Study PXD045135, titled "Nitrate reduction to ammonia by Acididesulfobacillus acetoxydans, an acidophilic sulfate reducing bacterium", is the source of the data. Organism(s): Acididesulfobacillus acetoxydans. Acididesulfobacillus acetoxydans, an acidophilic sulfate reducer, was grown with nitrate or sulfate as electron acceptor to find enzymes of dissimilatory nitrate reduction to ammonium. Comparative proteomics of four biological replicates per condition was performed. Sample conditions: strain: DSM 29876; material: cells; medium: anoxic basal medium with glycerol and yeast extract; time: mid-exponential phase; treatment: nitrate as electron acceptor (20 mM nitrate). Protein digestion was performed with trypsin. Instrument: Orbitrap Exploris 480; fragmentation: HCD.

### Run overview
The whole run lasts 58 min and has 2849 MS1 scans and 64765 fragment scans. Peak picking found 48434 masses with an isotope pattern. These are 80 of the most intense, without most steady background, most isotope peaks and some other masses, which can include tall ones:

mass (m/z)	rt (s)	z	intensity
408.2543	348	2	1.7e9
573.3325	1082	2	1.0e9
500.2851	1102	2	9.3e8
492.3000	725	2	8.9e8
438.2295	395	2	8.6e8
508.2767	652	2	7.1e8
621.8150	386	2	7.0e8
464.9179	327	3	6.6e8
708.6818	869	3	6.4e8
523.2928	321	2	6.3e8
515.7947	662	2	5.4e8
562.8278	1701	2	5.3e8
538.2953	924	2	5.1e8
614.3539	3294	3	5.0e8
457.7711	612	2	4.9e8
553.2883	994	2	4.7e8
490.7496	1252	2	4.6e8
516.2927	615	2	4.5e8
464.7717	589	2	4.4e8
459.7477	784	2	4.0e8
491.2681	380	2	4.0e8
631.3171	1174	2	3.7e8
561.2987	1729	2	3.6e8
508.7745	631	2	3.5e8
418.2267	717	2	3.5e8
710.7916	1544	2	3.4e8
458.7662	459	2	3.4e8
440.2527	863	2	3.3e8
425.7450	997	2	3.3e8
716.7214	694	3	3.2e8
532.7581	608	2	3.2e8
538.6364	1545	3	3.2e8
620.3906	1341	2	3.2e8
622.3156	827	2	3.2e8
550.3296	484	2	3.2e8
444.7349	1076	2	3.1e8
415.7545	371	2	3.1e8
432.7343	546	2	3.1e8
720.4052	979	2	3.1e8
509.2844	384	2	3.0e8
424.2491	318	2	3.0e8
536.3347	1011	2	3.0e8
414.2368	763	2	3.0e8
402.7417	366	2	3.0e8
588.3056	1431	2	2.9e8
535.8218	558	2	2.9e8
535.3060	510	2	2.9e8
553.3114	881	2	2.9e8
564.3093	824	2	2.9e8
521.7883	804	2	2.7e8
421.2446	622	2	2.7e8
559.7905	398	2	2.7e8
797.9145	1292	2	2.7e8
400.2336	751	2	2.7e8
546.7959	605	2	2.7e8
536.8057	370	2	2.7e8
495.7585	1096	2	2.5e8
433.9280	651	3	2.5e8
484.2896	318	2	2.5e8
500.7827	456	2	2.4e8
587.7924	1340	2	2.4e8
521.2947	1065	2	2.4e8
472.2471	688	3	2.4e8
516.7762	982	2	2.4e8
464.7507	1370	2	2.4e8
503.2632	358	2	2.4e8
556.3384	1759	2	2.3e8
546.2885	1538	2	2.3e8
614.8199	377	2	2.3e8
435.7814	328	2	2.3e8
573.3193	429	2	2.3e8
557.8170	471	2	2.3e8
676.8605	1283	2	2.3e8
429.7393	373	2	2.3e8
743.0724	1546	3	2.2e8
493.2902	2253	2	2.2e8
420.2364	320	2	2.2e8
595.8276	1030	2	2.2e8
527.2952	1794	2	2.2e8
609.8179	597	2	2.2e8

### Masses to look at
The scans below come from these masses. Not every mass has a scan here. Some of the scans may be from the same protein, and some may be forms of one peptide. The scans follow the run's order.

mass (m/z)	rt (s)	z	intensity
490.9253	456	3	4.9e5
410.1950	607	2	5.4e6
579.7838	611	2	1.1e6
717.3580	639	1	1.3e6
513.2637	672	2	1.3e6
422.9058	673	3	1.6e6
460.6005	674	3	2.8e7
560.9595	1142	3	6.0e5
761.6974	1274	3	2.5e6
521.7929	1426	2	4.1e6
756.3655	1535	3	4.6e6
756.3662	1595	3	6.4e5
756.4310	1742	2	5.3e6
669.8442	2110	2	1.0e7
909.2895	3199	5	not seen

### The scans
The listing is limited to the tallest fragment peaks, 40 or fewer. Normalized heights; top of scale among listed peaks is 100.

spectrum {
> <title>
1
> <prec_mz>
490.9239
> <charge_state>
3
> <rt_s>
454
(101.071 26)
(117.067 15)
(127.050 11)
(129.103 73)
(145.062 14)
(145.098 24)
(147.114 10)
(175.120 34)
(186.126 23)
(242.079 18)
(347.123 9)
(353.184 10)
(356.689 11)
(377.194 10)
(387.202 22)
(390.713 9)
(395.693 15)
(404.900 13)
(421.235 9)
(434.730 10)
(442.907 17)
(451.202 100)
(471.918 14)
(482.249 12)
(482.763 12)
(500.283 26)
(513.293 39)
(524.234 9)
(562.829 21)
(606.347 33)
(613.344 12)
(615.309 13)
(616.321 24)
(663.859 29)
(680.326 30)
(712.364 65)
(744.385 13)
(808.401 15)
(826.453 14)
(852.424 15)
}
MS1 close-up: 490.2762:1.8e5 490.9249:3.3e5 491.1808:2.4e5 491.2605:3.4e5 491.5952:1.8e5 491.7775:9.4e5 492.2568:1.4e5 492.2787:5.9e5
Peak assignments:
y_1	175.120
y_3	387.202
y_4	500.283
y_5	615.309
y_6	712.364
y_6++	356.689
y_9++	513.293
y_10++	562.829
y_11++	606.347
y_12++	663.859
y_12+++	442.907
y_13+++	471.918
b_2	145.062
b_4	347.123
b_2-H2O	127.050
b_3-H2O	242.079
a_2	117.067
int. GK	186.126
Candidate: GSDSVGKKPDLPDR
Match confidence: confident
Runners-up: none in contention
Source protein: Polysaccharide biosynthesis protein (DEACI_0991, A0A8S0W239)

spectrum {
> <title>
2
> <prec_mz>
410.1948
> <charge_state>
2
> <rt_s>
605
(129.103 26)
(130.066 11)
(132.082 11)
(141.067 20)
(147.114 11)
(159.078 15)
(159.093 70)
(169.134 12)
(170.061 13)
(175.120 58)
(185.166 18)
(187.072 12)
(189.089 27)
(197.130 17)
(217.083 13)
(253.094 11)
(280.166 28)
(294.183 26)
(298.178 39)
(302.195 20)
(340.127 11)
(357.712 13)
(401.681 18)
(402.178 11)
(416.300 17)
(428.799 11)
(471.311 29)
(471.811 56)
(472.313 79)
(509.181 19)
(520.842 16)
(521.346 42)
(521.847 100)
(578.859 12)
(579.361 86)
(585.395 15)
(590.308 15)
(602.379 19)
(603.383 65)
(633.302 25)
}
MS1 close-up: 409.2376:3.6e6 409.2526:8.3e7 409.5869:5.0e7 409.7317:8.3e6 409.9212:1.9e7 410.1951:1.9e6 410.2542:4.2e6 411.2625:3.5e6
Peak assignments: none made
Candidate: no peptide assigned

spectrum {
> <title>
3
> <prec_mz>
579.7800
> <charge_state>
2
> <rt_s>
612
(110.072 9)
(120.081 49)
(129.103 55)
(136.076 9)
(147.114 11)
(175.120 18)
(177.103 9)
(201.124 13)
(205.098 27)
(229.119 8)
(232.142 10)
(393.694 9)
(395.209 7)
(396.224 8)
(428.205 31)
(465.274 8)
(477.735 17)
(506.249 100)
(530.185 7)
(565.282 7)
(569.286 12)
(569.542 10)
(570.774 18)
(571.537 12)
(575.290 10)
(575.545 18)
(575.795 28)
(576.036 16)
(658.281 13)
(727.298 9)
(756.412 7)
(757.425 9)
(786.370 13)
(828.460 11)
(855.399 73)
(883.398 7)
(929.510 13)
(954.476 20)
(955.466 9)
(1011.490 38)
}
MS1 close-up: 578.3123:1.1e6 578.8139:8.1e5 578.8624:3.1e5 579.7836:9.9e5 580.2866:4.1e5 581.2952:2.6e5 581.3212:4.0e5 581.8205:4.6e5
Peak assignments: none made
Candidate: none found

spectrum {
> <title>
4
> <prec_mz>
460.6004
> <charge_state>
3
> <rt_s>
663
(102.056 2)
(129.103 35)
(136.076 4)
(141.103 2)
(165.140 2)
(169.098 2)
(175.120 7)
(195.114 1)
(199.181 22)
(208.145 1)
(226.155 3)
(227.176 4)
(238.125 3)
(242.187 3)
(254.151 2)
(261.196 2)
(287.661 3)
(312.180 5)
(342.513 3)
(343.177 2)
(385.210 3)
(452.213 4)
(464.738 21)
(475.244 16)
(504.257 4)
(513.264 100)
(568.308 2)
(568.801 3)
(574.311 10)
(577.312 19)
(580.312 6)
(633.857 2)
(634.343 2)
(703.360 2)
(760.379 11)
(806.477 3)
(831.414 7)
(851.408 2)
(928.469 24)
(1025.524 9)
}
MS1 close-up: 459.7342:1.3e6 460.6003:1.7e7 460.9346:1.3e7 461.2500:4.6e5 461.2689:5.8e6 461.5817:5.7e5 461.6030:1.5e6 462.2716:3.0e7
Peak assignments:
y_1	175.120
y_2	312.180
y_3	475.244
y_3++	238.125
y_4	574.311
y_4++	287.661
y_5	703.360
y_6	760.379
y_7	831.414
y_8	928.469
y_8++	464.738
y_9	1025.524
y_9++	513.264
y_9+++	342.513
y_10++	577.312
y_10+++	385.210
y_11++	633.857
b_2	227.176
b_8	806.477
y_5-H2O++	343.177
y_9-H2O++	504.257
y_10-H2O++	568.308
y_10-NH3++	568.801
a_2	199.181
int. PA-CO	141.103
int. PA	169.098
int. PP	195.114
int. KP	226.155
int. IK	242.187
int. PPAGE	452.213
immonium E	102.056
immonium Y	136.076
Candidate: IIKPPAGEVYHR
Match confidence: confident
Runners-up: none in contention
Source protein: NADH-quinone oxidoreductase subunit D (nuoD, A0A8S0X0P8)

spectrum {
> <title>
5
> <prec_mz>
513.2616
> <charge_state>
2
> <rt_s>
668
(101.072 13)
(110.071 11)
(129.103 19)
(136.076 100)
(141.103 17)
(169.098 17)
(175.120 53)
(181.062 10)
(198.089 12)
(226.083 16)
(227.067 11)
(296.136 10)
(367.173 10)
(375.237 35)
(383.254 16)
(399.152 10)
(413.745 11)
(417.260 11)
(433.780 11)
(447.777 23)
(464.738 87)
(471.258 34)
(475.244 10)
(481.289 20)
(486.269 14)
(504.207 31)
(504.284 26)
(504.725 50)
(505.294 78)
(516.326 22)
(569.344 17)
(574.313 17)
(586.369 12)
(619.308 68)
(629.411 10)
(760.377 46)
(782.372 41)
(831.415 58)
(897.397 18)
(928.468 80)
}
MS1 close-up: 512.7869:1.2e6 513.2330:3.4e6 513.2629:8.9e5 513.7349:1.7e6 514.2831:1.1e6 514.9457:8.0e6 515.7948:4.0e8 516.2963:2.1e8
Compared with scan 4, this peptide measures about 354.27 Da lighter. The peaks in common include scan 4's y_1, y_3, y_4, y_6, y_7, y_8 and y_8++.
Peak assignments:
y_1	175.120
y_3	475.244
y_4	574.313
y_6	760.377
y_7	831.415
y_8	928.468
y_8++	464.738
immonium H	110.071
immonium Y	136.076
Candidate: PPAGEVYHR
Match confidence: confident
Runners-up: none in contention
Source protein: NADH-quinone oxidoreductase subunit D (nuoD, A0A8S0X0P8)

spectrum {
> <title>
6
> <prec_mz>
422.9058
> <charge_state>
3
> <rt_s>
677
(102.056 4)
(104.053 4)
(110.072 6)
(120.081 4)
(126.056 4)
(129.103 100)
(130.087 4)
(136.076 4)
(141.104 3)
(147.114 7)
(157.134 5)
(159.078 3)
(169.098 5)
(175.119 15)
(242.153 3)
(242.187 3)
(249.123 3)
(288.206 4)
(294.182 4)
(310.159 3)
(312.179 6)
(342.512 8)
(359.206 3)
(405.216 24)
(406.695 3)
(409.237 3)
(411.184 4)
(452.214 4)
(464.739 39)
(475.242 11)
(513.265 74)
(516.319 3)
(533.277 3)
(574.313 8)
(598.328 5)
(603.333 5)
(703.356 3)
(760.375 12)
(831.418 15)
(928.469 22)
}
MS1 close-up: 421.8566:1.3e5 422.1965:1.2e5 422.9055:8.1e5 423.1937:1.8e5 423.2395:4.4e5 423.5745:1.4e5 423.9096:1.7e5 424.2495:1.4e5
Relative to scan 4, the neutral mass is about 113.08 Da lighter. The two peak together, so the shorter may have broken off the longer in the ion source. Recurring here: scan 4's y_4, y_5, y_6, y_7, y_8, y_8++, y_9++ and y_9+++.
Peak assignments:
y_1	175.119
y_2	312.179
y_3	475.242
y_4	574.313
y_5	703.356
y_6	760.375
y_7	831.418
y_8	928.469
y_8++	464.739
y_8+++	310.159
y_9++	513.265
y_9+++	342.512
b_2	242.187
int. PA-CO	141.104
int. PA	169.098
int. PPAGE	452.214
immonium E	102.056
immonium H	110.072
immonium Y	136.076
Candidate: IKPPAGEVYHR
Match confidence: confident
Runners-up: none in contention
Source protein: NADH-quinone oxidoreductase subunit D (nuoD, A0A8S0X0P8)

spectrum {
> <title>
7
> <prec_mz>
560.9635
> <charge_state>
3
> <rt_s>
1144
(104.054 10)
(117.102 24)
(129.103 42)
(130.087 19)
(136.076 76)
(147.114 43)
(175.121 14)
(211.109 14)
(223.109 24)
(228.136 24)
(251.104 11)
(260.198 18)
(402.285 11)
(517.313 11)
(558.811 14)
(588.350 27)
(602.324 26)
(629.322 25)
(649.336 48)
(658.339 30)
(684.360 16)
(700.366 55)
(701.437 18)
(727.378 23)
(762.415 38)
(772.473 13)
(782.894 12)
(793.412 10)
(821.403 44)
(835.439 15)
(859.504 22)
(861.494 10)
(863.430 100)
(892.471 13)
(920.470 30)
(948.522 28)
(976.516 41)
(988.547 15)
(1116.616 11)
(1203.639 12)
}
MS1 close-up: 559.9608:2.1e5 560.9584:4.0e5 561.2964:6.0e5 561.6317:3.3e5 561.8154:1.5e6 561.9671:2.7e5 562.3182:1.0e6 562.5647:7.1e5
Peak assignments:
y_1	175.121
y_3	402.285
y_4	517.313
y_5	588.350
y_6	701.437
y_7	772.473
y_8	859.504
y_9	988.547
y_11	1116.616
y_11++	558.811
y_12	1203.639
y_12++	602.324
y_14++	727.378
b_2	228.136
y_15-NH3++	782.894
b_2-NH3	211.109
immonium Y	136.076
Candidate: VQSYSGAESAIADKVR
Match confidence: confident
Runners-up: none in contention
Source protein: Peptidase M20 (DEACI_1582, A0A8S0W7M2)
Further peaks fit a co-eluting peptide: LREAGMYVIGMGEKK, charge 3, m/z 561.30; its peaks: y_1 147.114, y_6 649.336, b_6 658.339, b_7 821.403, y_8 861.494, b_8 920.470

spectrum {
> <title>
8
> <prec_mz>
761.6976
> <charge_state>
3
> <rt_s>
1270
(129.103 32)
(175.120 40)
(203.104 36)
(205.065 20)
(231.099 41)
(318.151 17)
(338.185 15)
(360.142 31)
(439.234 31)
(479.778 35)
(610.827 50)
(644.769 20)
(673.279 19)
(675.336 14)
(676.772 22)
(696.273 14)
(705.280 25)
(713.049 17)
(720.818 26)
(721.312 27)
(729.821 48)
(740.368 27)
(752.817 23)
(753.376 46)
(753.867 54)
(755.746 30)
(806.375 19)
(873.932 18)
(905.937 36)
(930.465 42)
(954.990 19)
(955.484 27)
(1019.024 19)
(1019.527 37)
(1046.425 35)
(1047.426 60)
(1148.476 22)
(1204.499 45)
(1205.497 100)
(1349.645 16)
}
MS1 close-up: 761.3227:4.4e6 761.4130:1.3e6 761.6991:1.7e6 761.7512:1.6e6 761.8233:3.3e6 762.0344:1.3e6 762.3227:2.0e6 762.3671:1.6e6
Peak assignments:
y_1	175.120
y_8	930.465
y_12++	675.336
y_16++	905.937
b_2	231.099
b_3	360.142
y_16-CH4SO++	873.932
a_2	203.104
prec-CH4SO+++	740.368
Candidate: TEELSLNM[Oxidation]GPQHPSMHGVFR
Match confidence: probable
Runners-up: none in contention
Source protein: NADH-quinone oxidoreductase subunit D (nuoD, A0A8S0X0P8)

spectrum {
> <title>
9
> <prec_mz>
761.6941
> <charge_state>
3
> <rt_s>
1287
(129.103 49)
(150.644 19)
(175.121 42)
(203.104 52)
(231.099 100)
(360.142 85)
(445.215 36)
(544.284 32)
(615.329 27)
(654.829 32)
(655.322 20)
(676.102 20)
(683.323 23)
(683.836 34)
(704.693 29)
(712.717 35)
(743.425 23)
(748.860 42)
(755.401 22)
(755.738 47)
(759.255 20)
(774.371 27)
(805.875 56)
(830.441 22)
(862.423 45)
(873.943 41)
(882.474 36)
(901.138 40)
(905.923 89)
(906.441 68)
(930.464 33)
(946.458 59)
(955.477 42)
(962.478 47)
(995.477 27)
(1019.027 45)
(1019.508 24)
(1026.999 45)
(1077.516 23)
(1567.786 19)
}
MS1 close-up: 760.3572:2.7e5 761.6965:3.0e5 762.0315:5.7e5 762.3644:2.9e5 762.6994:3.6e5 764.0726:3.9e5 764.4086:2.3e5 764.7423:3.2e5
The same precursor as scan 8 and at about the same time. A modification may sit on another residue here, which would move the fragments between the two sites. Shared peaks include scan 8's b_2, b_3, y_1 and y_16++.
Peak assignments:
y_1	175.121
y_5	615.329
y_8	946.458
y_11++	654.829
y_12++	683.323
y_13++	748.860
y_14++	805.875
y_15++	862.423
y_16++	905.923
y_17++	962.478
y_18++	1026.999
b_2	231.099
b_3	360.142
b_6-H2O	655.322
a_2	203.104
Candidate: TEELSLNMGPQHPSM[Oxidation]HGVFR
Match confidence: confident
Runners-up: none in contention
Source protein: NADH-quinone oxidoreductase subunit D (nuoD, A0A8S0X0P8)

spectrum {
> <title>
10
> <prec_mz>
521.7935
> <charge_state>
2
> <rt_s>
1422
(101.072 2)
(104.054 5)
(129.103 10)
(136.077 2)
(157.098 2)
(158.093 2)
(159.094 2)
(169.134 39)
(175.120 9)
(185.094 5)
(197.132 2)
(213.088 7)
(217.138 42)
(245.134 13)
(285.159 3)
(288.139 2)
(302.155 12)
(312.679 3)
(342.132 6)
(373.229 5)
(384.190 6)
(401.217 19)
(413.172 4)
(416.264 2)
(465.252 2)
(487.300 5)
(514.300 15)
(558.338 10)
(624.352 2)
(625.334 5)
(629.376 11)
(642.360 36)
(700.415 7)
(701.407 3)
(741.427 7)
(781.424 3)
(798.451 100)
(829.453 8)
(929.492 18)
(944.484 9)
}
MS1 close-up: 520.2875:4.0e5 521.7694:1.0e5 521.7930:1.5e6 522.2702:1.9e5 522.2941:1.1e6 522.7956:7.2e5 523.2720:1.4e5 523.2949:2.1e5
Peak assignments:
y_1	175.120
y_4	514.300
y_6	741.427
y_7	798.451
y_8	929.492
y_8++	465.252
b_2	245.134
b_3	302.155
b_6	642.360
y_1-NH3	158.093
y_3-NH3	384.190
y_5-H2O++	312.679
y_7-NH3	781.424
b_6-H2O	624.352
b_6-NH3	625.334
a_2	217.138
int. GV-CO	129.103
int. GV	157.098
int. GVQ	285.159
int. MGV	288.139
immonium Q	101.072
immonium M	104.054
Candidate: LMGVQLPER
Match confidence: confident
Runners-up: none in contention
Source protein: NADH-quinone oxidoreductase subunit D (nuoD, A0A8S0X0P8)

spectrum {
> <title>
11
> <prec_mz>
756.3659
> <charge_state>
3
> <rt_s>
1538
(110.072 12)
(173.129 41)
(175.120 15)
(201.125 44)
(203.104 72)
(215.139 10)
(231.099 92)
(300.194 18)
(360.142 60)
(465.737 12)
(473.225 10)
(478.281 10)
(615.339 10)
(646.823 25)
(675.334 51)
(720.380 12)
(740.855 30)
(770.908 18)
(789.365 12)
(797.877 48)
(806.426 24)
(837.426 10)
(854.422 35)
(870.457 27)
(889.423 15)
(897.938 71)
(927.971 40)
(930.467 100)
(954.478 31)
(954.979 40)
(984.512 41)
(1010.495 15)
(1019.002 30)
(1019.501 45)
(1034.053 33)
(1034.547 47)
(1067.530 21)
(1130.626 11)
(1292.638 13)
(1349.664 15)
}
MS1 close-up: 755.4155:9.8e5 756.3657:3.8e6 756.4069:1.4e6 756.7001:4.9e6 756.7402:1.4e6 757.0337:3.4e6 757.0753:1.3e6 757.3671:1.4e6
Compared with scan 9, this peptide measures about 15.98 Da lighter. Shared peaks include scan 9's b_2, b_3, y_1 and y_5. Moved by the same mass, divided by the ion's charge: that scan's y_8 to 930.467, y_11++ to 646.823, y_12++ to 675.334, y_13++ to 740.855, y_14++ to 797.877.
Peak assignments:
y_1	175.120
y_4	478.281
y_5	615.339
y_8	930.467
y_8++	465.737
y_9	1067.530
y_11	1292.638
y_11++	646.823
y_12	1349.664
y_12++	675.334
y_13++	740.855
y_14++	797.877
y_15++	854.422
y_16++	897.938
y_17++	954.478
y_18++	1019.002
b_2	231.099
b_3	360.142
b_4	473.225
y_14-NH3++	789.365
y_16-NH3++	889.423
y_18-NH3++	1010.495
a_2	203.104
int. LS-CO	173.129
int. LS	201.125
immonium H	110.072
y_17++ M+1	954.979
y_18++ M+1	1019.501
Candidate: TEELSLNMGPQHPSMHGVFR
Match confidence: confident
Runners-up: none in contention
Source protein: NADH-quinone oxidoreductase subunit D (nuoD, A0A8S0X0P8)

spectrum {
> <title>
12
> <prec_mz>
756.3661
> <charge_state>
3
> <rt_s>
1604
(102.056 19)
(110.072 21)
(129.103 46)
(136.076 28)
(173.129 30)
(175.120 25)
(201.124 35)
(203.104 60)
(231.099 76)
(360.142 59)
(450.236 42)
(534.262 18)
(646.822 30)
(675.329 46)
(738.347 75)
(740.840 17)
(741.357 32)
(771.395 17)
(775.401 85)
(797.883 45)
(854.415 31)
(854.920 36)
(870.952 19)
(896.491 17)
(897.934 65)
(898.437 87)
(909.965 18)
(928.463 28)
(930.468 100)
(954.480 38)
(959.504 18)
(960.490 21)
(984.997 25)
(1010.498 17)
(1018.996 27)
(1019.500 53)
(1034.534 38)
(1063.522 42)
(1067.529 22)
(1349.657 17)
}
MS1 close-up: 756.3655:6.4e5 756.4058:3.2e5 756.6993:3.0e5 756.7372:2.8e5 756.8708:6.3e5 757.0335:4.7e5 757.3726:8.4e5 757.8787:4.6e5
Same precursor as scan 11. Shared peaks include that scan's y_12, y_12++, y_13++, y_14++, y_15++, y_16++, y_17++ and y_18++.
Peak assignments:
y_1	175.120
y_8	930.468
y_9	1067.529
y_9++	534.262
y_11++	646.822
y_12	1349.657
y_12++	675.329
y_13++	740.840
y_14++	797.883
y_15++	854.415
y_16++	897.934
y_17++	954.480
y_18++	1018.996
b_2	231.099
b_3	360.142
y_18-NH3++	1010.498
a_2	203.104
int. LS-CO	173.129
int. LS	201.124
immonium E	102.056
immonium H	110.072
y_15++ M+1	854.920
y_16++ M+1	898.437
y_18++ M+1	1019.500
Candidate: TEELSLNMGPQHPSMHGVFR
Match confidence: confident
Runners-up: none in contention
Source protein: NADH-quinone oxidoreductase subunit D (nuoD, A0A8S0X0P8)

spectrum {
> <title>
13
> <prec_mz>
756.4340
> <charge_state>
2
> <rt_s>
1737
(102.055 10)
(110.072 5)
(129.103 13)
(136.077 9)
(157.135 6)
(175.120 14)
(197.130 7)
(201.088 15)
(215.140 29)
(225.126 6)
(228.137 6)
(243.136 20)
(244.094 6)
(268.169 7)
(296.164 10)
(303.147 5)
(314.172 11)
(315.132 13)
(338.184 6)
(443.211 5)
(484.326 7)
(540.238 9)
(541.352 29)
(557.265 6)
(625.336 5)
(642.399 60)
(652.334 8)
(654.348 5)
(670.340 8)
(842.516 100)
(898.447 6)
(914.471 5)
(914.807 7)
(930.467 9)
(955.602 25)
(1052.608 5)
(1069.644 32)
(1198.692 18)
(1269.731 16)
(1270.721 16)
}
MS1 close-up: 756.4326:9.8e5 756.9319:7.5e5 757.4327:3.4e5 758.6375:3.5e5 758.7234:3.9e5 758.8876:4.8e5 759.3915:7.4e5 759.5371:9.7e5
Peak assignments:
y_1	175.120
y_4	484.326
y_5	541.352
y_6	642.399
y_8	842.516
y_9	955.602
y_10	1069.644
y_11	1198.692
y_12	1269.731
b_2	243.136
b_3	314.172
b_4	443.211
b_5	557.265
b_6	670.340
y_10-NH3	1052.608
b_2-H2O	225.126
b_3-H2O	296.164
b_5-NH3	540.238
b_6-H2O	652.334
a_1	102.055
a_2	215.140
int. PV	197.130
int. AE	201.088
int. NL	228.137
int. EN	244.094
int. AEN	315.132
Candidate: ELAENLSITGPVLR
Match confidence: confident
Runners-up: none in contention
Source protein: NADH-quinone oxidoreductase subunit D (nuoD, A0A8S0X0P8)

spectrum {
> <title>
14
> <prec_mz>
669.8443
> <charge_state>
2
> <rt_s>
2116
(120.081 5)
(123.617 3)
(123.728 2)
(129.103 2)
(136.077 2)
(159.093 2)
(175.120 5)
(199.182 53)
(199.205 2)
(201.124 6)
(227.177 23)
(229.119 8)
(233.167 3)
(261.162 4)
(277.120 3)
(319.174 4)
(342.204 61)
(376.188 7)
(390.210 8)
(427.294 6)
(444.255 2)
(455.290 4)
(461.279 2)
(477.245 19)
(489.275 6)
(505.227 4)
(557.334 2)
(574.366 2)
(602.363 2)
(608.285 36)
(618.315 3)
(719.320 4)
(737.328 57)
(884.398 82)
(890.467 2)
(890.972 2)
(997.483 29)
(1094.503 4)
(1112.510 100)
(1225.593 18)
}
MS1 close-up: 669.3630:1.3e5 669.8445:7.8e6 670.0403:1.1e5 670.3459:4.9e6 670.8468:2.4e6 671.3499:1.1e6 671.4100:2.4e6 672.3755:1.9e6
Peak assignments:
y_1	175.120
y_3	319.174
y_4	390.210
y_5	477.245
y_6	608.285
y_7	737.328
y_8	884.398
y_9	997.483
y_10	1112.510
y_11	1225.593
b_2	227.177
b_3	342.204
b_4	455.290
b_5	602.363
y_7-H2O	719.320
y_10-H2O	1094.503
a_2	199.182
a_4	427.294
a_5	574.366
int. LD-CO	201.124
int. LD	229.119
int. LF-CO	233.167
int. LF	261.162
int. FE	277.120
int. DLF	376.188
int. LDLF	489.275
immonium F	120.081
Candidate: ILDLFEMSAGSR
Match confidence: confident
Runners-up: none in contention
Source protein: NADH-quinone oxidoreductase subunit D (nuoD, A0A8S0X0P8)

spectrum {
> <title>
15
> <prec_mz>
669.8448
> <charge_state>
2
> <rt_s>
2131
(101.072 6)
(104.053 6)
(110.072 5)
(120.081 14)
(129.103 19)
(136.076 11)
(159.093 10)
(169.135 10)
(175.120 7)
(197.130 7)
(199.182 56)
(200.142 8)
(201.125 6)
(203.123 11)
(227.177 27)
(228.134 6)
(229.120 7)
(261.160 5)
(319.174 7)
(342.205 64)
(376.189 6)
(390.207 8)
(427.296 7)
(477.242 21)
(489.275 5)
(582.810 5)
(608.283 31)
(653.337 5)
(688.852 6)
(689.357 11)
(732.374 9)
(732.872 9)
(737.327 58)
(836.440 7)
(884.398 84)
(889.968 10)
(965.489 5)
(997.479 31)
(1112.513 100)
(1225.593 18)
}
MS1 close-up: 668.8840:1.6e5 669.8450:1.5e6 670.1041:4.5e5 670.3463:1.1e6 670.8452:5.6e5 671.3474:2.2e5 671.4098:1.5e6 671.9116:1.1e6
The same precursor as scan 14 and at about the same time. The peaks in common include that scan's y_4, y_5, y_6, y_7, y_8, y_9, y_10 and y_11.
Peak assignments:
y_1	175.120
y_3	319.174
y_4	390.207
y_5	477.242
y_6	608.283
y_7	737.327
y_8	884.398
y_9	997.479
y_10	1112.513
y_11	1225.593
b_2	227.177
b_3	342.205
a_2	199.182
int. LD-CO	201.125
int. LD	229.120
int. LF	261.160
int. DLF	376.189
int. LDLF	489.275
immonium M	104.053
immonium F	120.081
Candidate: ILDLFEMSAGSR
Match confidence: confident
Runners-up: none in contention
Source protein: NADH-quinone oxidoreductase subunit D (nuoD, A0A8S0X0P8)

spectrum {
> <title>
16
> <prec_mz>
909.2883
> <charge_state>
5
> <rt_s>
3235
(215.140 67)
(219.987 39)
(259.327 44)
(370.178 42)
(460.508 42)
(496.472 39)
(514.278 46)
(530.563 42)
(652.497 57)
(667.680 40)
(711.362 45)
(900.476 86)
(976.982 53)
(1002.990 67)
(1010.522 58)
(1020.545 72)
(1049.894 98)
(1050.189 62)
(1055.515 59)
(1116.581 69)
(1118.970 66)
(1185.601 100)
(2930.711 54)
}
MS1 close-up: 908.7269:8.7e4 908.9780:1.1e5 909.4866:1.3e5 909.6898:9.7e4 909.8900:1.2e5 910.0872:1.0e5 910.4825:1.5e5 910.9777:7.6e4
Peak assignments: none made
Candidate: none found

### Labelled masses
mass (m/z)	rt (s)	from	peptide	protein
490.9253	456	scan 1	GSDSVGKKPDLPDR	Polysaccharide biosynthesis protein (A0A8S0W239)
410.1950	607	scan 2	unassigned	-
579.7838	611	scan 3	unassigned	-
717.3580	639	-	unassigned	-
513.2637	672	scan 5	PPAGEVYHR	nuoD
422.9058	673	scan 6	IKPPAGEVYHR	nuoD
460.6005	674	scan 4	IIKPPAGEVYHR	nuoD
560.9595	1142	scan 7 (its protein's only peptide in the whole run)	VQSYSGAESAIADKVR	Peptidase M20 (A0A8S0W7M2) (rests on one peptide)
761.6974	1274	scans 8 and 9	TEELSLNMGPQHPSM[Oxidation]HGVFR	nuoD
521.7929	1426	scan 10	LMGVQLPER	nuoD
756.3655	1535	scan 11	TEELSLNMGPQHPSMHGVFR	nuoD
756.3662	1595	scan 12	TEELSLNMGPQHPSMHGVFR	nuoD
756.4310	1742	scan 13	ELAENLSITGPVLR	nuoD
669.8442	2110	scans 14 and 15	ILDLFEMSAGSR	nuoD
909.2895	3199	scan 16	unassigned	-

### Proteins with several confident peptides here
- Scans 4, 5, 6, 8, 9, 10, 11, 12, 13, 14 and 15: 7 peptides of NADH-quinone oxidoreductase subunit D (nuoD, A0A8S0X0P8). These scans cover residues 6-25, 87-95, 139-150, 210-223 and 292-303 of its 367 residues.